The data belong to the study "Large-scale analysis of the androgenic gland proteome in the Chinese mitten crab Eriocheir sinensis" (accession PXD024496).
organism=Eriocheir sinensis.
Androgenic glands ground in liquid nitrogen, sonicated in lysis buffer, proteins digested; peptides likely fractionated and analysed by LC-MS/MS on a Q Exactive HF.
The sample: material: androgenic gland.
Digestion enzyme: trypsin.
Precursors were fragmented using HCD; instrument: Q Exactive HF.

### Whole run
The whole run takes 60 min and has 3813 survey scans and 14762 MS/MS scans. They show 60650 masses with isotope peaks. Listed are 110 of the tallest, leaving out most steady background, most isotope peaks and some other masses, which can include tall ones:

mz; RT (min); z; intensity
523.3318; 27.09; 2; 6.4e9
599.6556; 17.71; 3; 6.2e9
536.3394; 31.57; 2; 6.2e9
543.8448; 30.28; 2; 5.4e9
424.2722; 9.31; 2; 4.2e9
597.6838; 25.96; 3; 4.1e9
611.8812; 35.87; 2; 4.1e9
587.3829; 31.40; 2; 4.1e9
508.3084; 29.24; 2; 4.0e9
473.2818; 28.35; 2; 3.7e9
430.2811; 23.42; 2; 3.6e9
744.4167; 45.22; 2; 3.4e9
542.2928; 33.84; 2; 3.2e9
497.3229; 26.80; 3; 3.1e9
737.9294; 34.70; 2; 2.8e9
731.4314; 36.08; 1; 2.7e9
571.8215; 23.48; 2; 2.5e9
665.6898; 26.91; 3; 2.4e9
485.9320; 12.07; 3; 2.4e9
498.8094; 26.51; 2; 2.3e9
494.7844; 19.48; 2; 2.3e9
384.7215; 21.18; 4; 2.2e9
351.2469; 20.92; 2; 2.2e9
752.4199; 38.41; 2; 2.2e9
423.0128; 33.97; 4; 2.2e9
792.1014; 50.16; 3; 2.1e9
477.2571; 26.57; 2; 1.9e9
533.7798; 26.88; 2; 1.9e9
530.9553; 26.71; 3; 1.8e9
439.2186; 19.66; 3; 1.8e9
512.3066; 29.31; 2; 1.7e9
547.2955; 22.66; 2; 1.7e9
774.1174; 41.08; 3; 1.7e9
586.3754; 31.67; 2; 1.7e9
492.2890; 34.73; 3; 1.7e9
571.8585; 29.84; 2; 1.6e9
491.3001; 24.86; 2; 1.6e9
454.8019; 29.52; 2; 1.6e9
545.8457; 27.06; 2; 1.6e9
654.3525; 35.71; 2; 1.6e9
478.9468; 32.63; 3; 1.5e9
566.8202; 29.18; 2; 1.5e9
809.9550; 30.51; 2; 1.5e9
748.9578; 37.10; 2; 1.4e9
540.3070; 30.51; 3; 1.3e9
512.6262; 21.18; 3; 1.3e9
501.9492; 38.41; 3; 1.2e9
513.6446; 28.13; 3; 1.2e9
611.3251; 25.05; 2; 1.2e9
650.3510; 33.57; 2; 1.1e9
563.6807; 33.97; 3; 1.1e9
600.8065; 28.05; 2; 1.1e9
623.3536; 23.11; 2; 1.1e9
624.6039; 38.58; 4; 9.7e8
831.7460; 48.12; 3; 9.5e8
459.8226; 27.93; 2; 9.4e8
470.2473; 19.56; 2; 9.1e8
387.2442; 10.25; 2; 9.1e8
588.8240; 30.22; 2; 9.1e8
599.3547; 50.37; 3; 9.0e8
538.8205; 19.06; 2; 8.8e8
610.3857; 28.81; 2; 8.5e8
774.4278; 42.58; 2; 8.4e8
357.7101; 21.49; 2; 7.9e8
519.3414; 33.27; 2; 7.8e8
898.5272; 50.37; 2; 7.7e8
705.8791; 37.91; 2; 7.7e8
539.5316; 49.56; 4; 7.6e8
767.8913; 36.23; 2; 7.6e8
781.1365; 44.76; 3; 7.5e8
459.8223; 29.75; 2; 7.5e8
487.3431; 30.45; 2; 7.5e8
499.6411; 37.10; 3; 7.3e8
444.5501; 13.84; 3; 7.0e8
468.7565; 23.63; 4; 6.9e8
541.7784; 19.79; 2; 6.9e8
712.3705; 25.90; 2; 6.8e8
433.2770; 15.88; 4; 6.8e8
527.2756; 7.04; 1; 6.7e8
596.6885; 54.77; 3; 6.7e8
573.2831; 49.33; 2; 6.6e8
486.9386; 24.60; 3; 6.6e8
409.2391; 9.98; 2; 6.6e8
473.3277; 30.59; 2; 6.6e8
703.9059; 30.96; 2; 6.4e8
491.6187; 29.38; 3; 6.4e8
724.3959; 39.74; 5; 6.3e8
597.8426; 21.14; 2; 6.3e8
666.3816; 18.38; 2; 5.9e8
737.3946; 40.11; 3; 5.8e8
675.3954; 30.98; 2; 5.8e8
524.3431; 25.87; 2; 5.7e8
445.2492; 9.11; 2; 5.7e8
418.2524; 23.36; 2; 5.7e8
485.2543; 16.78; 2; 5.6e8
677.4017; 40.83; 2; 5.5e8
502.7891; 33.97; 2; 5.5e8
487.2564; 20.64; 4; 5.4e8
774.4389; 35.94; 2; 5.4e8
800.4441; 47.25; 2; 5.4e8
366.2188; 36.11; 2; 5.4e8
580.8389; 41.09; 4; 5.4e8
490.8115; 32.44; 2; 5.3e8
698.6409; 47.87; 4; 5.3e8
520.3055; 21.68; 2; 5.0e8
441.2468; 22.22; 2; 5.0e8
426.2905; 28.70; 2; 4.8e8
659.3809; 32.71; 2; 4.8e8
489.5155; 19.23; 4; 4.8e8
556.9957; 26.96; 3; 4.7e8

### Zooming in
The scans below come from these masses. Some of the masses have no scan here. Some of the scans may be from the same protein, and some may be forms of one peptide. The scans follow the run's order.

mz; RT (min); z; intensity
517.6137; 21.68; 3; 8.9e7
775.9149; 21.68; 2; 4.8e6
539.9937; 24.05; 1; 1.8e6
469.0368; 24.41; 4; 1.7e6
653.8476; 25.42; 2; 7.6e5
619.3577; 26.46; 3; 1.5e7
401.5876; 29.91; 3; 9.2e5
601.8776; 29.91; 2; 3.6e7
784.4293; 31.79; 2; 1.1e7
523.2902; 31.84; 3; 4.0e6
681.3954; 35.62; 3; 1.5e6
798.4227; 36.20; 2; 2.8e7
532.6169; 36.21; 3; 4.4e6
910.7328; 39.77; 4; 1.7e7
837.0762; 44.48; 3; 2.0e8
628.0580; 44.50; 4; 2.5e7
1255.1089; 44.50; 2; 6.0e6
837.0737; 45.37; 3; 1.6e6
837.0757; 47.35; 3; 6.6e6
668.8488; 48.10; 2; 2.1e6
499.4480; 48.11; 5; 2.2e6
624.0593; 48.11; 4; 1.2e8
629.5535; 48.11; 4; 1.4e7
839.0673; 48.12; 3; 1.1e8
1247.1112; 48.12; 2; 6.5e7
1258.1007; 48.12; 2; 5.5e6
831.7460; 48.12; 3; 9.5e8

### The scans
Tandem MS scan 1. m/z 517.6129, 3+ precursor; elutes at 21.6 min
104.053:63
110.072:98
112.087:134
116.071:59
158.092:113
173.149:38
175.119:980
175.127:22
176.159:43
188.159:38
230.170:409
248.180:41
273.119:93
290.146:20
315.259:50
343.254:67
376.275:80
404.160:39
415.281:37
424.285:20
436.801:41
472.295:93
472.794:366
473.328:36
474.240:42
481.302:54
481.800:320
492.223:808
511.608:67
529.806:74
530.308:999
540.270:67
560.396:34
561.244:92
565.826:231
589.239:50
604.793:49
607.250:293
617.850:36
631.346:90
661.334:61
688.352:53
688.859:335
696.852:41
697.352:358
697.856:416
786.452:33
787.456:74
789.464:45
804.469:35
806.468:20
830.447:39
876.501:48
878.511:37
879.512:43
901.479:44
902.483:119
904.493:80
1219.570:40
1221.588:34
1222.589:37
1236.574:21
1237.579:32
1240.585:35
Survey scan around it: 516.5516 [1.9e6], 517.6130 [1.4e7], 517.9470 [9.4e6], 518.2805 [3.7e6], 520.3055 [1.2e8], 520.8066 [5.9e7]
Possible peptides:
1) (tmt)-LEK(tmt)DN(deam)AMDR 99%
Source protein: Tropomyosin (A4URH3, Eriocheir sinensis)
Fragment matches:
  104.053 imm M
  112.087 imm R-17
  158.092 y1-17
  175.119 y1
  230.170 tag ion
  273.119 y2-17
  290.146 y2
  315.259 a1
  343.254 b1
  404.160 y3-17
  415.281 b3(2+)
  472.295 b2
  472.794 b4(2+)
  492.223 y4
  511.608 parent-18(3+)
  530.308 b5(2+)
  540.270 y7(2+)
  565.826 b6(2+)
  589.239 y5-18
  604.793 y8(2+)
  607.250 y5
  631.346 b7(2+)
  688.859 b8(2+)

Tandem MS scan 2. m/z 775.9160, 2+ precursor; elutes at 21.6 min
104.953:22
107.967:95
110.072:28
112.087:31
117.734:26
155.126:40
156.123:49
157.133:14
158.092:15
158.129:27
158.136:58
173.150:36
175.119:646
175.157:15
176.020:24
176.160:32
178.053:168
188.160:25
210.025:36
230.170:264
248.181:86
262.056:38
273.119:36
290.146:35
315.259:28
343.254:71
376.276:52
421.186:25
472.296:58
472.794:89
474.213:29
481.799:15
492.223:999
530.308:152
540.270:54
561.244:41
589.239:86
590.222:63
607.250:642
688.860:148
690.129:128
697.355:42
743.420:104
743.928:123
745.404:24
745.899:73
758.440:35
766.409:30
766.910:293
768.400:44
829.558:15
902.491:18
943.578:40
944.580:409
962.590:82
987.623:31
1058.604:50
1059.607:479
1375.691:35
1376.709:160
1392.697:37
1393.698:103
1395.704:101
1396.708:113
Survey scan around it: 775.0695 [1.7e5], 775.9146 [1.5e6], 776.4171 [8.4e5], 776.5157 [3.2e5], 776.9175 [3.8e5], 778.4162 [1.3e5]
Same neutral mass as scan 1, at another charge and at about the same time. The peaks in common include that scan's b4(2+), b5(2+), b8(2+), y1, y2, y4, y5 and y7(2+).
Possible peptides:
1) (tmt)-LEK(tmt)DN(deam)AMDR 99%
Source protein: Tropomyosin (A4URH3, Eriocheir sinensis)
Fragment matches:
  112.087 imm R-17
  158.092 y1-17
  175.119 y1
  230.170 tag ion
  273.119 y2-17
  290.146 y2
  315.259 a1
  343.254 b1
  421.186 y3
  472.296 b2
  472.794 b4(2+)
  474.213 y4-18
  492.223 y4
  530.308 b5(2+)
  540.270 y7(2+)
  589.239 y5-18
  590.222 y5-17
  607.250 y5
  688.860 b8(2+)
  766.910 parent-18(2+)
  829.558 b3
  944.580 b4
  1059.607 b5
  1376.709 b8

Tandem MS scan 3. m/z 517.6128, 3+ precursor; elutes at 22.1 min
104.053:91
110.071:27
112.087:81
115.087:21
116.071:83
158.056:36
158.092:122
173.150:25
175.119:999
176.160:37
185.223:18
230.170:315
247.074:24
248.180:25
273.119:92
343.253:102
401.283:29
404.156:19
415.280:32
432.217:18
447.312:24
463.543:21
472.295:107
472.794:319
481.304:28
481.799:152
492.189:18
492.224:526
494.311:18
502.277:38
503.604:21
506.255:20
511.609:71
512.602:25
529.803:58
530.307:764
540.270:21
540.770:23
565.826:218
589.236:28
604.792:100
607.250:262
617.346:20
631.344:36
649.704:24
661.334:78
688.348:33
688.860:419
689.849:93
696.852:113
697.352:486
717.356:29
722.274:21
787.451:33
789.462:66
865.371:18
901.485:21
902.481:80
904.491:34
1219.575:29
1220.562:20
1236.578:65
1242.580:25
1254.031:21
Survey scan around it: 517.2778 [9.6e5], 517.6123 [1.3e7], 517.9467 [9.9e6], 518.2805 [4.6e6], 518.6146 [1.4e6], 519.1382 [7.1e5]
Same precursor as scan 1. Recurring here: scan 1's b6(2+), b7(2+), b8(2+), y1, y4, y5, y7(2+) and y8(2+).
Possible peptides:
1) (tmt)-LEK(tmt)DN(deam)AMDR 99%
Source protein: Tropomyosin (A4URH3, Eriocheir sinensis)
Fragment matches:
  104.053 imm M
  112.087 imm R-17
  158.092 y1-17
  175.119 y1
  230.170 tag ion
  247.074 MD internal
  273.119 y2-17
  343.253 b1
  404.156 y3-17
  415.280 b3(2+)
  472.295 b2
  472.794 b4(2+)
  492.224 y4
  511.609 parent-18(3+)
  530.307 b5(2+)
  540.270 y7(2+)
  540.770 y7(2+) isotope
  565.826 b6(2+)
  589.236 y5-18
  604.792 y8(2+)
  607.250 y5
  631.344 b7(2+)
  688.860 b8(2+)
  717.356 EK(tmt)DN(deam) internal
  722.274 y6

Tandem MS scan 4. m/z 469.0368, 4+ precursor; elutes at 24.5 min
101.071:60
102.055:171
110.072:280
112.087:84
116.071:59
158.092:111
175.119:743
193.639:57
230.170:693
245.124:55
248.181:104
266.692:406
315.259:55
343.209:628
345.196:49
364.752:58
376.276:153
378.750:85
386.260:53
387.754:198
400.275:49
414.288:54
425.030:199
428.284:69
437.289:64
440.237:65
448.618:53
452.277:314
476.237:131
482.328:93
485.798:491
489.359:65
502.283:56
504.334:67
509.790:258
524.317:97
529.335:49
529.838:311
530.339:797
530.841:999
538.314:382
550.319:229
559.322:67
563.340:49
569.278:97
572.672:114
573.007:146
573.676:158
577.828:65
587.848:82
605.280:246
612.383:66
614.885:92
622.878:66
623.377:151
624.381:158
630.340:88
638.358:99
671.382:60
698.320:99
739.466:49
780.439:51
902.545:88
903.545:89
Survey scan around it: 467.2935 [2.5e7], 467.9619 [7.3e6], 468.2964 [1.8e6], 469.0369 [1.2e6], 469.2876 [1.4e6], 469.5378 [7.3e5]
Possible peptides:
1) (tmt)-RLVSAVN(deam)EIEK(tmt)R 99%
Source protein: Arginine kinase (Q9NH48, Eriocheir sinensis)
Fragment matches:
  102.055 imm E
  112.087 imm R-17
  158.092 y1-17
  175.119 y1
  193.639 b1(2+)
  230.170 tag ion
  266.692 y2(2+)
  378.750 b5(2+)
  387.754 y4(2+)
  428.284 b6(2+)
  452.277 y5(2+)
  482.328 b2-17
  485.798 b7(2+)
  509.790 y6(2+)
  550.319 b8(2+)
  559.322 y7(2+)
  638.358 y9(2+)
  671.382 b10(2+)
  739.466 b5-17
  903.545 y5

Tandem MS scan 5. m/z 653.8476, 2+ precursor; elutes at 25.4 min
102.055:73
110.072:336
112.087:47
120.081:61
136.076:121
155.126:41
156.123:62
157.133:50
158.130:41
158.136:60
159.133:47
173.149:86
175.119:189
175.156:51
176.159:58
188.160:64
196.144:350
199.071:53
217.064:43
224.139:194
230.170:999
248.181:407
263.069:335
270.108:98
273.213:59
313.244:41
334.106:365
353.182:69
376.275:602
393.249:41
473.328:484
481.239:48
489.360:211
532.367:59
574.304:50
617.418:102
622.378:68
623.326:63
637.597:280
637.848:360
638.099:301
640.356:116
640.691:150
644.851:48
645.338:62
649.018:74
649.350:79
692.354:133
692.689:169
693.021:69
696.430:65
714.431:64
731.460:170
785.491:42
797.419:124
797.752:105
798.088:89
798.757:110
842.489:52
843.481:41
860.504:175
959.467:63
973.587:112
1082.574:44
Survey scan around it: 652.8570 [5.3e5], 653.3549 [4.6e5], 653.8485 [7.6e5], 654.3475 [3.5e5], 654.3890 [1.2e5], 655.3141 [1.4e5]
Possible peptides:
1) M(ox)DALENQLK(tmt) 99%
Source protein: Tropomyosin (A4URH3, Eriocheir sinensis)
Fragment matches:
  102.055 imm E
  199.071 b2-64
  230.170 tag ion
  263.069 b2
  270.108 b3-64
  334.106 b3
  376.275 y1
  489.360 y2
  617.418 y3
  645.338 parent-17(2+)
  714.431 y4-17
  731.460 y4
  842.489 y5-18
  843.481 y5-17
  860.504 y5
  973.587 y6

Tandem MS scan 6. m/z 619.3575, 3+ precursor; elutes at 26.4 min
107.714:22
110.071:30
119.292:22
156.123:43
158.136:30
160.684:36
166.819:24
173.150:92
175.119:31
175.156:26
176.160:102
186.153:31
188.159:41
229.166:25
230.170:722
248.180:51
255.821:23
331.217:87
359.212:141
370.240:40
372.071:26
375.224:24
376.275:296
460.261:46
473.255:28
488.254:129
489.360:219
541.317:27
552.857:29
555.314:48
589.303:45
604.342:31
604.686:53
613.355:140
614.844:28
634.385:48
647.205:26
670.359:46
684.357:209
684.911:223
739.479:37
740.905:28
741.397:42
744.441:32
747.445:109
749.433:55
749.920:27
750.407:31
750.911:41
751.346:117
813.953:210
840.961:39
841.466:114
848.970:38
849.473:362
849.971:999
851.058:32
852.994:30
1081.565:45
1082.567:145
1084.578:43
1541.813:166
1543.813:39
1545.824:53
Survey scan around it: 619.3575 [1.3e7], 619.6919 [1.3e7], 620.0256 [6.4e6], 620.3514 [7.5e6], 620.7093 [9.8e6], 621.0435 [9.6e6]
Possible peptides:
1) (tmt)-EETYK(tmt)EQ(deam)IK(tmt) 98%
Source protein: Tropomyosin (A4URH3, Eriocheir sinensis)
Fragment matches:
  230.170 tag ion
  331.217 a1
  359.212 b1
  376.275 y1
  460.261 a2
  488.254 b2
  489.360 y2
  552.857 y5(2+)
  555.314 b5(2+)
  589.303 b3
  613.355 parent-18(3+)
  634.385 y6(2+)
  684.357 b7(2+)
  684.911 y7(2+)
  740.905 b8(2+)
  747.445 y4
  749.433 y8(2+)

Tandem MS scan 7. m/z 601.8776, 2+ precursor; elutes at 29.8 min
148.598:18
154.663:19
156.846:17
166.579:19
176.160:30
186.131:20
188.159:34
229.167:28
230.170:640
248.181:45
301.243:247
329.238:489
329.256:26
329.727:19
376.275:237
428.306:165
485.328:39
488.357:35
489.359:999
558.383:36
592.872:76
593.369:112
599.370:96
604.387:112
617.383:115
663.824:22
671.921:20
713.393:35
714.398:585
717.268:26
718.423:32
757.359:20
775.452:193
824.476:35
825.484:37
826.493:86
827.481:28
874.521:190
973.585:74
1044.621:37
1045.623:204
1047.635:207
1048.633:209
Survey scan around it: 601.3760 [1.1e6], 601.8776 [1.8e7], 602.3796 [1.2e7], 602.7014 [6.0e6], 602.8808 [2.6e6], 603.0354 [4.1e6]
Possible peptides:
1) (tmt)-VVGNN(deam)LK(tmt) 99%
Source protein: Tropomyosin (A4URH3, Eriocheir sinensis)
Fragment matches:
  230.170 tag ion
  301.243 a1
  329.238 b1
  376.275 y1
  428.306 b2
  485.328 b3
  489.359 y2
  592.872 parent-18(2+)
  593.369 parent-17(2+)
  599.370 b4
  604.387 y3
  714.398 b5
  718.423 y4
  775.452 y5
  827.481 b6
  874.521 y6

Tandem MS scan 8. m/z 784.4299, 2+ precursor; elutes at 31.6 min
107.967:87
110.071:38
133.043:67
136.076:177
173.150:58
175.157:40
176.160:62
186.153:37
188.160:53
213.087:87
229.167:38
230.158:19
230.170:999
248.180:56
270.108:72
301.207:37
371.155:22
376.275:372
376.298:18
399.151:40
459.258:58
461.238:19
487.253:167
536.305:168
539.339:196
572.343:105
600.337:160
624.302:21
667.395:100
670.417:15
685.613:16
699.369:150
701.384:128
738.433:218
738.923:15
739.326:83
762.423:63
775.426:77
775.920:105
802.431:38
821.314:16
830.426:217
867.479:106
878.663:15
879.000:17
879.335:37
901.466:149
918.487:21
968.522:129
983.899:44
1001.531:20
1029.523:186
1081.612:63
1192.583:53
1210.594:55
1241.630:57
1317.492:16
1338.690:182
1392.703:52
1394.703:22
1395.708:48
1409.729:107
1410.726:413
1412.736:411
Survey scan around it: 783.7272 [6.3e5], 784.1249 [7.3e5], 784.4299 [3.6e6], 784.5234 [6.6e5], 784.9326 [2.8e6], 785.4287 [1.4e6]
Possible peptides:
1) (tmt)-PC(cam)LTEAQYK(tmt) 99%
Source protein: Arginine kinase (Q9NH48, Eriocheir sinensis)
Fragment matches:
  133.043 imm C(cam)
  136.076 imm Y
  230.170 tag ion
  376.275 y1
  459.258 a2
  487.253 b2
  539.339 y2
  572.343 a3
  600.337 b3
  667.395 y3
  701.384 b4
  738.433 y4
  775.426 parent-18(2+)
  775.920 parent-17(2+)
  802.431 a5
  830.426 b5
  867.479 y5
  901.466 b6
  968.522 y6
  1001.531 a7
  1029.523 b7
  1081.612 y7
  1192.583 b8
  1241.630 y8

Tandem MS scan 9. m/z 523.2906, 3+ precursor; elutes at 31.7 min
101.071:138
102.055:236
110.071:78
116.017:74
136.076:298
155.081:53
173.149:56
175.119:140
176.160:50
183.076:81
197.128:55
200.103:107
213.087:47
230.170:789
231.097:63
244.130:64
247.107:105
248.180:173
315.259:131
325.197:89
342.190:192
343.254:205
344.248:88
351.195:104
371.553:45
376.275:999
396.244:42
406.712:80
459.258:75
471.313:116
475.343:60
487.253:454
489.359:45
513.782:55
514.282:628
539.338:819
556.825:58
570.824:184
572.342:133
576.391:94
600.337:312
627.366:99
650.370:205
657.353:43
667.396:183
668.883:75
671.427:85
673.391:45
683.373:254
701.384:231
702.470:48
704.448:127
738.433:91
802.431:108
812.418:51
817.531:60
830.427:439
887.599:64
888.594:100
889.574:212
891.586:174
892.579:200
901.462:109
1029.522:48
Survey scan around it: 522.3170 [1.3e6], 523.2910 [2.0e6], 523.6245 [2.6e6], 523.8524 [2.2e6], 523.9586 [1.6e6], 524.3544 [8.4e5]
Same neutral mass as scan 8, at another charge and at about the same time. Shared peaks include that scan's b4, b5, b6, b7, y1, y2, y3 and y4.
Possible peptides:
1) (tmt)-PC(cam)LTEAQYK(tmt) 99%
Source protein: Arginine kinase (Q9NH48, Eriocheir sinensis)
Fragment matches:
  101.071 imm Q
  102.055 imm E
  136.076 imm Y
  200.103 AQ internal
  213.087 TE-18 internal
  230.170 tag ion
  231.097 TE internal
  376.275 y1
  459.258 a2
  487.253 b2
  539.338 y2
  572.342 a3
  600.337 b3
  650.370 y3-17
  667.396 y3
  673.391 a4
  683.373 b4-18
  701.384 b4
  738.433 y4
  802.431 a5
  812.418 b5-18
  830.427 b5
  901.462 b6
  1029.522 b7

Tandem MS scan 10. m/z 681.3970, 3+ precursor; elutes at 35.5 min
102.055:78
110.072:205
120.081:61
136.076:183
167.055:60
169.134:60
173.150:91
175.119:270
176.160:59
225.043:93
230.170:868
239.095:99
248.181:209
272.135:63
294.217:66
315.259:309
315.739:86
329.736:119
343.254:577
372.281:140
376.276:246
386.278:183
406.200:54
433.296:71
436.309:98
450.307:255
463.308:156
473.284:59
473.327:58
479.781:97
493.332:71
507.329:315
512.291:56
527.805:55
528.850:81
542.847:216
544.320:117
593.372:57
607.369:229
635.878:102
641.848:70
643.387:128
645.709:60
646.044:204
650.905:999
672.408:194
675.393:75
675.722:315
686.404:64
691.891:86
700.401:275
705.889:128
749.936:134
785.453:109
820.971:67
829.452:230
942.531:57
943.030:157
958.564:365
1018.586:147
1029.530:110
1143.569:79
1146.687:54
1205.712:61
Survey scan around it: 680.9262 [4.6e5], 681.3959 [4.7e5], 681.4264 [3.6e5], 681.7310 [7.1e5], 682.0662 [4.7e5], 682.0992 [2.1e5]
Possible peptides:
1) (tmt)-K(tmt)ALQNAEGEVAALNR 99%
Source protein: Tropomyosin (A4URH3, Eriocheir sinensis)
Fragment matches:
  102.055 imm E
  175.119 y1
  230.170 tag ion
  272.135 y2-17
  294.217 b1(2+)
  329.736 b2(2+)
  386.278 b3(2+)
  450.307 b4(2+)
  473.284 y4
  507.329 b5(2+)
  542.847 b6(2+)
  544.320 y5
  607.369 b7(2+)
  635.878 b8(2+)
  643.387 y6
  675.393 parent-18(3+)
  675.722 parent-17(3+)
  691.891 b9-17(2+)
  700.401 b9(2+)
  749.936 b10(2+)
  785.453 b11(2+)
  820.971 b12(2+)
  829.452 y8
  1029.530 y10
  1143.569 y11

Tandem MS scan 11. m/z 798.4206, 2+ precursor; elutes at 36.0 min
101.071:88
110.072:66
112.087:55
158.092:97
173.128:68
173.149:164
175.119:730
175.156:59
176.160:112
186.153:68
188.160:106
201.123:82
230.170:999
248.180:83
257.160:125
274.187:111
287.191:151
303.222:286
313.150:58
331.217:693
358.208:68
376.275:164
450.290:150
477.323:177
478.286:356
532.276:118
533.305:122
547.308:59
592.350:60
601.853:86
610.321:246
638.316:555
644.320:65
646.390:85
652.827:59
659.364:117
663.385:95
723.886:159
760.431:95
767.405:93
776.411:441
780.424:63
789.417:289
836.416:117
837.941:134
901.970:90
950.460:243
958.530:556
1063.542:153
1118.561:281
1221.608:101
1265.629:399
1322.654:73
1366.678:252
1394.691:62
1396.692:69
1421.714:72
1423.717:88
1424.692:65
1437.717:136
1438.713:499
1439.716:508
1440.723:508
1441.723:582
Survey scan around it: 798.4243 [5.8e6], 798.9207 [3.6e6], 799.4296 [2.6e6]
Possible peptides:
1) (tmt)-TFC(cam)PTNLGTTVR 99%
Source protein: Arginine kinase (Q9NH48, Eriocheir sinensis)
Fragment matches:
  112.087 imm R-17
  158.092 y1-17
  173.128 TV-28 internal
  175.119 y1
  201.123 TV internal
  230.170 tag ion
  257.160 y2-17
  274.187 y2
  303.222 a1
  313.150 PTN internal
  331.217 b1
  358.208 y3-17
  450.290 a2
  478.286 b2
  533.305 y5
  610.321 a3
  638.316 b3
  646.390 y6
  760.431 y7
  789.417 parent-18(2+)
  836.416 b5
  950.460 b6
  958.530 y9
  1063.542 b7
  1118.561 y10
  1221.608 b9
  1265.629 y11
  1322.654 b10

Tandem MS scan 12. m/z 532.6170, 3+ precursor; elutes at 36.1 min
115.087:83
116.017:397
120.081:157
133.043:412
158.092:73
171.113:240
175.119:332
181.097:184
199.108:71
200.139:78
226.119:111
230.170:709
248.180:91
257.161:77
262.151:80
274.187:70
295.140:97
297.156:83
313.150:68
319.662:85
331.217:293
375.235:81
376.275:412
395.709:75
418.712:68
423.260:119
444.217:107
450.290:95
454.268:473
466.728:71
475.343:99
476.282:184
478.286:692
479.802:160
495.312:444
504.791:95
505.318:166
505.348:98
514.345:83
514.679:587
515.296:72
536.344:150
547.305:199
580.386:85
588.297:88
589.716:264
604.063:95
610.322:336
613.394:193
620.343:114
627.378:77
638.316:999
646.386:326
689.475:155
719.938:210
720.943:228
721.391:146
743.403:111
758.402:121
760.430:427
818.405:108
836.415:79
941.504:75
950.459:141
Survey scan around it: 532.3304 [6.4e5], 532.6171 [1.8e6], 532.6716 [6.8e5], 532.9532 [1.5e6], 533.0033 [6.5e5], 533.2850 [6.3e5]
The same neutral mass as scan 11, at another charge and at about the same time. Recurring here: scan 11's b2, b3, b5, b6, y1, y2, y6 and y7.
Possible peptides:
1) (tmt)-TFC(cam)PTNLGTTVR 99%
Source protein: Arginine kinase (Q9NH48, Eriocheir sinensis)
Fragment matches:
  120.081 imm F
  133.043 imm C(cam)
  158.092 y1-17
  175.119 y1
  230.170 tag ion
  257.161 y2-17
  274.187 y2
  295.140 PTN-18 internal
  313.150 PTN internal
  331.217 b1
  375.235 y3
  450.290 a2
  476.282 y4
  478.286 b2
  515.296 y5-18
  610.322 a3
  638.316 b3
  646.386 y6
  743.403 y7-17
  760.430 y7
  818.405 b5-18
  836.415 b5
  941.504 y9-17
  950.459 b6

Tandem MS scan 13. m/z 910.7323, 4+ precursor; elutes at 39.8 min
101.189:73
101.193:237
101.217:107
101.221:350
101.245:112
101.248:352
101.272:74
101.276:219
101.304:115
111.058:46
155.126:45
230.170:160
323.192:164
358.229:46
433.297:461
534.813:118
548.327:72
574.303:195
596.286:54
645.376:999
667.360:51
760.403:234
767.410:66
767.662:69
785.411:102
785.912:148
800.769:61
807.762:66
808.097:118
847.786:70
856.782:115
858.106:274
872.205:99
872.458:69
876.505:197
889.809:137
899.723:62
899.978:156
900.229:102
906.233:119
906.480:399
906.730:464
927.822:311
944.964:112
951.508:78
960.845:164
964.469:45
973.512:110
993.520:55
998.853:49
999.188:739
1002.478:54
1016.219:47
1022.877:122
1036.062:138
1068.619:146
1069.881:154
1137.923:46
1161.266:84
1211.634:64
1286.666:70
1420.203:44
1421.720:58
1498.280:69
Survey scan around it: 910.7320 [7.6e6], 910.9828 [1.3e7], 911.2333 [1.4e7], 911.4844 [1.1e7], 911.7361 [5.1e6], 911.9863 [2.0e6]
Possible peptides: unassigned

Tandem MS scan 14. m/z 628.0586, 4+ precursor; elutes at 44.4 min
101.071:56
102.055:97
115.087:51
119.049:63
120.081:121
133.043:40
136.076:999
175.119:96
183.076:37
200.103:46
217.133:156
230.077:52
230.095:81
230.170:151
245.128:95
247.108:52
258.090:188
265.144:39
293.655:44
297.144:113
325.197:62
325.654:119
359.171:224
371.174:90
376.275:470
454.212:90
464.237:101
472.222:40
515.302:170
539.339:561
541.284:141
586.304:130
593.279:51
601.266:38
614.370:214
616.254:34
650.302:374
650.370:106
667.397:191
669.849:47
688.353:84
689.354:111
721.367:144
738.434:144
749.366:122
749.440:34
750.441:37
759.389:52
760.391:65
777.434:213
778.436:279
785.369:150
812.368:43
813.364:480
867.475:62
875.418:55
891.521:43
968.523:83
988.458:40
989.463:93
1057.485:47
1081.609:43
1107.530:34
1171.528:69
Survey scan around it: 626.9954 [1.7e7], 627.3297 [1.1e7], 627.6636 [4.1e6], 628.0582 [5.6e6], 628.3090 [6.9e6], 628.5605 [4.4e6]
Relative to scan 9, this peptide measures about 941.36 Da heavier. The peaks in common include that scan's y1, y2, y3 and y4.
Possible peptides:
1) (tmt)-SM(ox)EGYPFNPC(cam)LTEAQYK(tmt) 99%
Source protein: Arginine kinase (Q9NH48, Eriocheir sinensis)
Fragment matches:
  101.071 imm Q
  102.055 imm E
  120.081 imm F
  133.043 imm C(cam)
  136.076 imm Y
  200.103 AQ internal
  217.133 PF-28 internal
  230.095 PC(cam)-28 internal
  230.170 tag ion
  245.128 PF internal
  258.090 PC(cam) internal
  359.171 PFN internal
  371.174 PC(cam)L internal
  376.275 y1
  464.237 b2
  472.222 PC(cam)LT internal
  539.339 y2
  586.304 b4-64
  593.279 b3
  601.266 PC(cam)LTE internal
  616.254 PFNPC(cam) internal
  650.302 b4
  650.370 y3-17
  667.397 y3
  669.849 y9(2+)
  738.434 y4
  749.366 b5-64
  785.369 a5
  813.364 b5
  867.475 y5
  968.523 y6
  1057.485 b7
  1081.609 y7
  1107.530 b8-64
  1171.528 b8

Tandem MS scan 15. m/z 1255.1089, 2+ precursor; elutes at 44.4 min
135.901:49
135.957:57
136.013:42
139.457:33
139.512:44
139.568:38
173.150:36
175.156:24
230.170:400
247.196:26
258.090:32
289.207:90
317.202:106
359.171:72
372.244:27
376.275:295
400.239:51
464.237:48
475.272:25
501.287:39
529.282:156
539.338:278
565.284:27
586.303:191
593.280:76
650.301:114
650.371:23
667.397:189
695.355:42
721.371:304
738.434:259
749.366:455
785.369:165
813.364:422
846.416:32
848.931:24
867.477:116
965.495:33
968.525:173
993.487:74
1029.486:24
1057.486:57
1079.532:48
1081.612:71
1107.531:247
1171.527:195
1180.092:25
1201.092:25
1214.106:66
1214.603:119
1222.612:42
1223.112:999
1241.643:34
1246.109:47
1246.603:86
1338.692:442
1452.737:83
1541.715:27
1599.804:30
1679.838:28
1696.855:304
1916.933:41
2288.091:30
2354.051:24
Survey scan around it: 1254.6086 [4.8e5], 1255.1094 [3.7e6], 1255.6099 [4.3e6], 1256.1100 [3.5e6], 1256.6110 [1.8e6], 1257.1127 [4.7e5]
Same neutral mass as scan 14, at another charge and at about the same time. Recurring here: that scan's b8, y1, y2, y3, y4, y5, y6 and y7.
Possible peptides:
1) (tmt)-SM(ox)EGYPFNPC(cam)LTEAQYK(tmt) 99%
Source protein: Arginine kinase (Q9NH48, Eriocheir sinensis)
Fragment matches:
  230.170 tag ion
  258.090 PC(cam) internal
  289.207 a1
  317.202 b1
  359.171 PFN internal
  376.275 y1
  400.239 b2-64
  464.237 b2
  529.282 b3-64
  539.338 y2
  565.284 a3
  586.303 b4-64
  593.280 b3
  650.301 b4
  650.371 y3-17
  667.397 y3
  738.434 y4
  749.366 b5-64
  785.369 a5
  813.364 b5
  846.416 b6-64
  848.931 y12(2+)
  867.477 y5
  968.525 y6
  993.487 b7-64
  1029.486 a7
  1057.486 b7
  1081.612 y7
  1107.531 b8-64
  1171.527 b8
  1223.112 parent-64(2+)
  1241.643 y8
  1246.109 parent-18(2+)
  1246.603 parent-17(2+)
  1338.692 y9
  1452.737 y10
  1599.804 y11
  1679.838 y12-17
  1696.855 y12
  1916.933 y14

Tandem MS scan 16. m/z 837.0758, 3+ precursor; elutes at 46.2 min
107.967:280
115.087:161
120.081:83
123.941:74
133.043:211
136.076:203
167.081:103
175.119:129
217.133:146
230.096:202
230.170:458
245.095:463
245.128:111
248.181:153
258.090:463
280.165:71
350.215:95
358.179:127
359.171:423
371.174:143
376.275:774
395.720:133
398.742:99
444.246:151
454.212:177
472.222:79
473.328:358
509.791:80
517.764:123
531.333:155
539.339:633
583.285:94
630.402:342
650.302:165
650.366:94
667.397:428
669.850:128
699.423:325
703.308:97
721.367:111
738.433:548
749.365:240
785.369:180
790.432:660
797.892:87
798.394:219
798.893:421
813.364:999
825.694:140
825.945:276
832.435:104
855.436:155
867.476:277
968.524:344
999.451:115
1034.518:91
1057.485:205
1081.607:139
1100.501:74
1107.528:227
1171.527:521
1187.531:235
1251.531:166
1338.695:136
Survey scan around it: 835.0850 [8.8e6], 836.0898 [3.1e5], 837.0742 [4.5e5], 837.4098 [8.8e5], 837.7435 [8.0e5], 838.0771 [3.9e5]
The same neutral mass as scan 14, at another charge, but 2 min later. Recurring here: that scan's y1, y2, y3, y4, y5, y6, y7 and y9(2+).
Possible peptides:
1) (tmt)-SM(ox)EGYPFNPC(cam)LTEAQYK(tmt) 99%
Source protein: Arginine kinase (Q9NH48, Eriocheir sinensis)
Fragment matches:
  120.081 imm F
  133.043 imm C(cam)
  136.076 imm Y
  230.170 tag ion
  359.171 PFN internal
  371.174 PC(cam)L internal
  376.275 y1
  472.222 PC(cam)LT internal
  539.339 y2
  650.302 b4
  650.366 y3-17
  667.397 y3
  669.850 y9(2+)
  738.433 y4
  749.365 b5-64
  785.369 a5
  813.364 b5
  867.476 y5
  968.524 y6
  1057.485 b7
  1081.607 y7
  1107.528 b8-64
  1171.527 b8
  1338.695 y9

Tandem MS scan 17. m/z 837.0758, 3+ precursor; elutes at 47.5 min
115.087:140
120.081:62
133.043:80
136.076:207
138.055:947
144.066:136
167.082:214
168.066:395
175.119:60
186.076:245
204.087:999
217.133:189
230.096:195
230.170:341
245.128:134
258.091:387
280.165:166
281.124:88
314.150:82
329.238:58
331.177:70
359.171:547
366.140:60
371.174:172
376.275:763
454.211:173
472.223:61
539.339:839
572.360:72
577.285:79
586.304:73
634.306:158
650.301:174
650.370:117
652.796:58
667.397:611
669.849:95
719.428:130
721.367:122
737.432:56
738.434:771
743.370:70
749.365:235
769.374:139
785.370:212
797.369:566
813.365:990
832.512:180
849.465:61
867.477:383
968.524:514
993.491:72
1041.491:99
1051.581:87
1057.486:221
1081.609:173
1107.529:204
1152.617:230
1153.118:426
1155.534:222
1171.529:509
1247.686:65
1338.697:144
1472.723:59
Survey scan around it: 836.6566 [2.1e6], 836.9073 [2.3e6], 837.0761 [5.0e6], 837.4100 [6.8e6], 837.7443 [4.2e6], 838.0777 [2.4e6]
Same precursor as scan 16. The peaks in common include that scan's y2, y3, y4, y5, y6, y7, y9 and y9(2+).
Possible peptides:
1) (tmt)-SM(ox)EGYPFNPC(cam)LTEAQYK(tmt) 90%
2) (tmt)-SMEGYP(ox)FNPC(cam)LTEAQYK(tmt) 5%
Localization is not certain.
Source protein: Arginine kinase (Q9NH48, Eriocheir sinensis)
Fragment matches for the leading candidate:
  120.081 imm F
  133.043 imm C(cam)
  136.076 imm Y
  217.133 PF-28 internal
  230.096 PC(cam)-28 internal
  230.170 tag ion
  245.128 PF internal
  258.091 PC(cam) internal
  359.171 PFN internal
  371.174 PC(cam)L internal
  376.275 y1
  472.223 PC(cam)LT internal
  539.339 y2
  586.304 b4-64
  650.301 b4
  650.370 y3-17
  667.397 y3
  669.849 y9(2+)
  738.434 y4
  749.365 b5-64
  785.370 a5
  813.365 b5
  849.465 y5-18
  867.477 y5
  968.524 y6
  993.491 b7-64
  1057.486 b7
  1081.609 y7
  1107.529 b8-64
  1171.529 b8
  1338.697 y9

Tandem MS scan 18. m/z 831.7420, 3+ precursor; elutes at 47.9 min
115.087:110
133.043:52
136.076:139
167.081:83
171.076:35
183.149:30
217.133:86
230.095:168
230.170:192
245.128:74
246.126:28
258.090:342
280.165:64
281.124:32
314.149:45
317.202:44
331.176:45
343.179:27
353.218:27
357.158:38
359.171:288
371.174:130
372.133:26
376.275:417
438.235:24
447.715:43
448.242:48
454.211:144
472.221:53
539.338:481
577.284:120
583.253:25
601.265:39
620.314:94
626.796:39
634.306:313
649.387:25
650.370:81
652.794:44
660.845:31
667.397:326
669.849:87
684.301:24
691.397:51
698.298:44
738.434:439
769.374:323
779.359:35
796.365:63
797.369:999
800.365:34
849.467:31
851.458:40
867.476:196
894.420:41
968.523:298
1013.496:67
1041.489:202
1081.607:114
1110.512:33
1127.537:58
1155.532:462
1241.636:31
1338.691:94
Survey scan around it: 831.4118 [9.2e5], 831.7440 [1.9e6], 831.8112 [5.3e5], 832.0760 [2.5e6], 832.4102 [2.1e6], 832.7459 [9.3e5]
Compared with scan 15, the neutral mass is about 16.00 Da lighter. Recurring here: that scan's y2, y3, y4, y5, y6, y7, y8 and y9. Moved by the same mass: that scan's b2 to 448.242, b3 to 577.284, b4 to 634.306, b5 to 797.369, b7 to 1041.489.
Possible peptides:
1) (tmt)-SMEGYPFNPC(cam)LTEAQYK(tmt) 99%
Source protein: Arginine kinase (Q9NH48, Eriocheir sinensis)
Fragment matches:
  133.043 imm C(cam)
  136.076 imm Y
  217.133 PF-28 internal
  230.095 PC(cam)-28 internal
  230.170 tag ion
  245.128 PF internal
  258.090 PC(cam) internal
  317.202 b1
  359.171 PFN internal
  371.174 PC(cam)L internal
  372.133 NPC(cam) internal
  376.275 y1
  448.242 b2
  472.221 PC(cam)LT internal
  539.338 y2
  577.284 b3
  601.265 PC(cam)LTE internal
  634.306 b4
  649.387 y3-18
  650.370 y3-17
  660.845 y9-18(2+)
  667.397 y3
  669.849 y9(2+)
  738.434 y4
  769.374 a5
  779.359 b5-18
  797.369 b5
  849.467 y5-18
  867.476 y5
  894.420 b6
  968.523 y6
  1013.496 a7
  1041.489 b7
  1081.607 y7
  1127.537 a8
  1155.532 b8
  1241.636 y8
  1338.691 y9

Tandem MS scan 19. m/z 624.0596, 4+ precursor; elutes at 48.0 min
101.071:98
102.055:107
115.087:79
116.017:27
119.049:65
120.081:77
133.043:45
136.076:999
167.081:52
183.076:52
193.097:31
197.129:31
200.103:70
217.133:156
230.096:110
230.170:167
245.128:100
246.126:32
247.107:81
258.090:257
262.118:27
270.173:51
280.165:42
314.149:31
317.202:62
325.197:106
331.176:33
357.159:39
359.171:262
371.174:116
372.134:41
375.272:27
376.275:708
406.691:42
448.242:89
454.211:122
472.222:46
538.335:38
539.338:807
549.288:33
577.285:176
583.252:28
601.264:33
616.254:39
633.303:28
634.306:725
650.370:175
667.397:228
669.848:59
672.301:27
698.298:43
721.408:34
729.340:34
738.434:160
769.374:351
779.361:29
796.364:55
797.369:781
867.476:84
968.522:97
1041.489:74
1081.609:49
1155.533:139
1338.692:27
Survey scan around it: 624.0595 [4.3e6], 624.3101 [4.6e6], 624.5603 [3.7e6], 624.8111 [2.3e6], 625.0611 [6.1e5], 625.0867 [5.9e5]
The same neutral mass as scan 18, in a different charge state and at about the same time. Recurring here: that scan's y2, y3, y4, y5, y6, y7, y9 and y9(2+).
Possible peptides:
1) (tmt)-SMEGYPFNPC(cam)LTEAQYK(tmt) 99%
Source protein: Arginine kinase (Q9NH48, Eriocheir sinensis)
Fragment matches:
  101.071 imm Q
  102.055 imm E
  120.081 imm F
  133.043 imm C(cam)
  136.076 imm Y
  200.103 AQ internal
  217.133 PF-28 internal
  230.096 PC(cam)-28 internal
  230.170 tag ion
  245.128 PF internal
  258.090 PC(cam) internal
  262.118 FN internal
  270.173 y2(2+)
  317.202 b1
  359.171 PFN internal
  371.174 PC(cam)L internal
  372.134 NPC(cam) internal
  376.275 y1
  448.242 b2
  472.222 PC(cam)LT internal
  539.338 y2
  549.288 a3
  577.285 b3
  601.264 PC(cam)LTE internal
  616.254 PFNPC(cam) internal
  634.306 b4
  650.370 y3-17
  667.397 y3
  669.848 y9(2+)
  672.301 PC(cam)LTEA internal
  721.408 y4-17
  729.340 PFNPC(cam)L internal
  738.434 y4
  769.374 a5
  779.361 b5-18
  797.369 b5
  867.476 y5
  968.522 y6
  1041.489 b7
  1081.609 y7
  1155.533 b8
  1338.692 y9

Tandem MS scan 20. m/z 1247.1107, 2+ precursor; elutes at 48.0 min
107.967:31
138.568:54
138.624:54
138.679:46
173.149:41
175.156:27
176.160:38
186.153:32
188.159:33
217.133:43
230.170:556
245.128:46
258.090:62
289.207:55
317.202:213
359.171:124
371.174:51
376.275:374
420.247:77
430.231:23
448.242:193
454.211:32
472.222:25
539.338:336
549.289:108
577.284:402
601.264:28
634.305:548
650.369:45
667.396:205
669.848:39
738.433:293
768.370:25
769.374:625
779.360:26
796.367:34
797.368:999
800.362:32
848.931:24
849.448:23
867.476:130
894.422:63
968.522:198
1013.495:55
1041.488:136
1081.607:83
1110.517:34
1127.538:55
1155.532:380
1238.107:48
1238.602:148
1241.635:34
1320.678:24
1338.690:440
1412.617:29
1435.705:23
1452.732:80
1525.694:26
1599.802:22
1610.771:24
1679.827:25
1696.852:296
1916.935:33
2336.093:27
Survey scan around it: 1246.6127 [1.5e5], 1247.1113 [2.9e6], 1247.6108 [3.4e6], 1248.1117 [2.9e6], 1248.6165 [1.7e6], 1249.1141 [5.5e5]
The same neutral mass as scan 19, at another charge and at about the same time. The peaks in common include that scan's y2, y3, y4, y5, y6, y7, y9 and y9(2+).
Possible peptides:
1) (tmt)-SMEGYPFNPC(cam)LTEAQYK(tmt) 99%
Source protein: Arginine kinase (Q9NH48, Eriocheir sinensis)
Fragment matches:
  217.133 PF-28 internal
  230.170 tag ion
  245.128 PF internal
  258.090 PC(cam) internal
  289.207 a1
  317.202 b1
  359.171 PFN internal
  371.174 PC(cam)L internal
  376.275 y1
  420.247 a2
  430.231 b2-18
  448.242 b2
  472.222 PC(cam)LT internal
  539.338 y2
  549.289 a3
  577.284 b3
  601.264 PC(cam)LTE internal
  634.305 b4
  650.369 y3-17
  667.396 y3
  669.848 y9(2+)
  738.433 y4
  769.374 a5
  779.360 b5-18
  797.368 b5
  848.931 y12(2+)
  867.476 y5
  894.422 b6
  968.522 y6
  1013.495 a7
  1041.488 b7
  1081.607 y7
  1127.538 a8
  1155.532 b8
  1238.107 parent-18(2+)
  1238.602 parent-17(2+)
  1241.635 y8
  1320.678 y9-18
  1338.690 y9
  1412.617 b10
  1435.705 y10-17
  1452.732 y10
  1525.694 b11
  1599.802 y11
  1679.827 y12-17
  1696.852 y12
  1916.935 y14

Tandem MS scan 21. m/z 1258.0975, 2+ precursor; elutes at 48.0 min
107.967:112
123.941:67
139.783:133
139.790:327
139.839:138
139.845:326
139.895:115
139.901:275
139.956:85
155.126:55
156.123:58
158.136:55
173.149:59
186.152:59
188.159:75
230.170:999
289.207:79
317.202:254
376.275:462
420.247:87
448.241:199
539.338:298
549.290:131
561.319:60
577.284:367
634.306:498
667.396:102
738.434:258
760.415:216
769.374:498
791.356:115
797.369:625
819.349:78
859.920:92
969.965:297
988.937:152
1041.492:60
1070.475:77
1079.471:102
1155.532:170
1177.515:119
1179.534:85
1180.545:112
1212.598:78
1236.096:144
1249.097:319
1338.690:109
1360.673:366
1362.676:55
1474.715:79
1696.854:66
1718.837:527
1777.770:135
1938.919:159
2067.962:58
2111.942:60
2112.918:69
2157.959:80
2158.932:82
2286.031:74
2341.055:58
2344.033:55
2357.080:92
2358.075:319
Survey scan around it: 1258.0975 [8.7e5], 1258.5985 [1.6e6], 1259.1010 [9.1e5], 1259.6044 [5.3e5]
Relative to scan 19, the neutral mass is about 21.97 Da heavier. Shared peaks include scan 19's b4, b5, b7, b8, y1, y2, y3 and y4. Moved by the same mass: that scan's y9 to 1360.673.
Possible peptides:
1) (tmt)-SMEGYPFNPC(cam)LTEAQYK(tmt) + a sodium ion in place of a proton (+21.982 Da) (site open) 90%
Source protein: Arginine kinase (Q9NH48, Eriocheir sinensis)
Fragment matches:
  230.170 tag ion
  289.207 a1
  317.202 b1
  376.275 y1
  420.247 a2
  448.241 b2
  539.338 y2
  549.290 a3
  577.284 b3
  634.306 b4
  667.396 y3
  738.434 y4
  769.374 a5
  797.369 b5
  859.920 y12(2+)
  969.965 y14(2+)
  1041.492 b7
  1155.532 b8
  1249.097 parent-18(2+)
  1360.673 y9
  1474.715 y10
  1718.837 y12
  1777.770 b13
  1938.919 y14
  2067.962 y15

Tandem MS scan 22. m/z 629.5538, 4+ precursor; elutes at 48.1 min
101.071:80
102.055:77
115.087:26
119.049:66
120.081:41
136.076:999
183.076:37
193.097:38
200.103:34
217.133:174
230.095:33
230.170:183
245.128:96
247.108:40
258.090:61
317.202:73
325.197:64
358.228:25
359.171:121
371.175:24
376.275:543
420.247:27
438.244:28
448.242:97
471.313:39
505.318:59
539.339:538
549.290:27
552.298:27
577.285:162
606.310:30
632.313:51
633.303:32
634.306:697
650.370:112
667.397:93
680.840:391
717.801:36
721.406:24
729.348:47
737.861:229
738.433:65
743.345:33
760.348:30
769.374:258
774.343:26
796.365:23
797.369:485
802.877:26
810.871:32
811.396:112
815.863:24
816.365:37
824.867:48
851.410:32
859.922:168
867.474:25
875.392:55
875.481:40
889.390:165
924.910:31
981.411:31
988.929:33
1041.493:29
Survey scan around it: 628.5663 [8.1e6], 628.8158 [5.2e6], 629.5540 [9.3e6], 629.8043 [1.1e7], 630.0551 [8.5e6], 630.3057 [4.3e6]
The same neutral mass as scan 21, in a different charge state and at about the same time. The peaks in common include that scan's b4, b5, b7, y1, y2, y3, y4 and y12(2+).
Possible peptides:
1) (tmt)-SMEGYPFNPC(cam)LTEAQYK(tmt) with a sodium ion in place of a proton (+21.982 Da); the site is not settled 90%
Source protein: Arginine kinase (Q9NH48, Eriocheir sinensis)
Fragment matches:
  101.071 imm Q
  102.055 imm E
  120.081 imm F
  136.076 imm Y
  200.103 AQ internal
  217.133 PF-28 internal
  230.095 PC(cam)-28 internal
  230.170 tag ion
  245.128 PF internal
  258.090 PC(cam) internal
  317.202 b1
  359.171 PFN internal
  371.175 PC(cam)L internal
  376.275 y1
  420.247 a2
  448.242 b2
  539.339 y2
  549.290 a3
  552.298 y7(2+)
  577.285 b3
  606.310 a4
  632.313 y8(2+)
  634.306 b4
  650.370 y3-17
  667.397 y3
  680.840 y9(2+)
  721.406 y4-17
  729.348 y10-17(2+)
  737.861 y10(2+)
  738.433 y4
  769.374 a5
  797.369 b5
  802.877 y11-17(2+)
  811.396 y11(2+)
  851.410 y12-17(2+)
  859.922 y12(2+)
  1041.493 b7

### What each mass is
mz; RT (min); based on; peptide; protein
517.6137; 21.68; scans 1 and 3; (tmt)-LEK(tmt)DN(deam)AMDR; Tropomyosin (A4URH3)
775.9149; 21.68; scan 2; (tmt)-LEK(tmt)DN(deam)AMDR; Tropomyosin (A4URH3)
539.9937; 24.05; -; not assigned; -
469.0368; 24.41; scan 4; (tmt)-RLVSAVN(deam)EIEK(tmt)R; Arginine kinase (Q9NH48)
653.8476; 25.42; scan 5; M(ox)DALENQLK(tmt); Tropomyosin (A4URH3)
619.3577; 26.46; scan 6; (tmt)-EETYK(tmt)EQ(deam)IK(tmt); Tropomyosin (A4URH3)
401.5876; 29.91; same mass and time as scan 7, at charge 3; (tmt)-VVGNN(deam)LK(tmt); Tropomyosin (A4URH3)
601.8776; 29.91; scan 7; (tmt)-VVGNN(deam)LK(tmt); Tropomyosin (A4URH3)
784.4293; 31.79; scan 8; (tmt)-PC(cam)LTEAQYK(tmt); Arginine kinase (Q9NH48)
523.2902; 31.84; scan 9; (tmt)-PC(cam)LTEAQYK(tmt); Arginine kinase (Q9NH48)
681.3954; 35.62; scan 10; (tmt)-K(tmt)ALQNAEGEVAALNR; Tropomyosin (A4URH3)
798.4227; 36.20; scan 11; (tmt)-TFC(cam)PTNLGTTVR; Arginine kinase (Q9NH48)
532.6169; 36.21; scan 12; (tmt)-TFC(cam)PTNLGTTVR; Arginine kinase (Q9NH48)
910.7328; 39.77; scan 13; not assigned; -
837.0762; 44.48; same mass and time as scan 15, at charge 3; (tmt)-SM(ox)EGYPFNPC(cam)LTEAQYK(tmt); Arginine kinase (Q9NH48)
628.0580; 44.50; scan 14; (tmt)-SM(ox)EGYPFNPC(cam)LTEAQYK(tmt); Arginine kinase (Q9NH48)
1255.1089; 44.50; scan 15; (tmt)-SM(ox)EGYPFNPC(cam)LTEAQYK(tmt); Arginine kinase (Q9NH48)
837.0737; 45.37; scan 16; (tmt)-SM(ox)EGYPFNPC(cam)LTEAQYK(tmt); Arginine kinase (Q9NH48)
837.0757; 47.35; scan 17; (tmt)-SM(ox)EGYPFNPC(cam)LTEAQYK(tmt) (site uncertain); Arginine kinase (Q9NH48)
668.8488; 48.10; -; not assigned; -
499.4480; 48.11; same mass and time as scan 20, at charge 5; (tmt)-SMEGYPFNPC(cam)LTEAQYK(tmt); Arginine kinase (Q9NH48)
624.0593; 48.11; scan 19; (tmt)-SMEGYPFNPC(cam)LTEAQYK(tmt); Arginine kinase (Q9NH48)
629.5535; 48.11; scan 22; (tmt)-SMEGYPFNPC(cam)LTEAQYK(tmt) with a sodium ion in place of a proton (+21.982 Da) (unlocalised); Arginine kinase (Q9NH48)
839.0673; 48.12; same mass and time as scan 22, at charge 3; (tmt)-SMEGYPFNPC(cam)LTEAQYK(tmt) with a sodium ion in place of a proton (+21.982 Da); the site is not settled; Arginine kinase (Q9NH48)
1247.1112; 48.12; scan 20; (tmt)-SMEGYPFNPC(cam)LTEAQYK(tmt); Arginine kinase (Q9NH48)
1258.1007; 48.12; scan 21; (tmt)-SMEGYPFNPC(cam)LTEAQYK(tmt) plus a sodium ion in place of a proton (+21.982 Da), site not determined; Arginine kinase (Q9NH48)
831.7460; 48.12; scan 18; (tmt)-SMEGYPFNPC(cam)LTEAQYK(tmt); Arginine kinase (Q9NH48)

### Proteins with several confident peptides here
- Scans 1, 2, 3, 5, 6, 7 and 10: 5 peptides of Tropomyosin (A4URH3, Eriocheir sinensis). These scans cover residues 13-21, 76-90, 141-149, 199-205 and 218-226 of its 284 residues.
- Scans 4, 8, 9, 11, 12, 14, 15, 16, 17, 18, 19, 20, 21 and 22: 4 peptides of Arginine kinase (Q9NH48, Eriocheir sinensis). These scans cover residues 130-146, 245-256 and 269-280 of its 357 residues.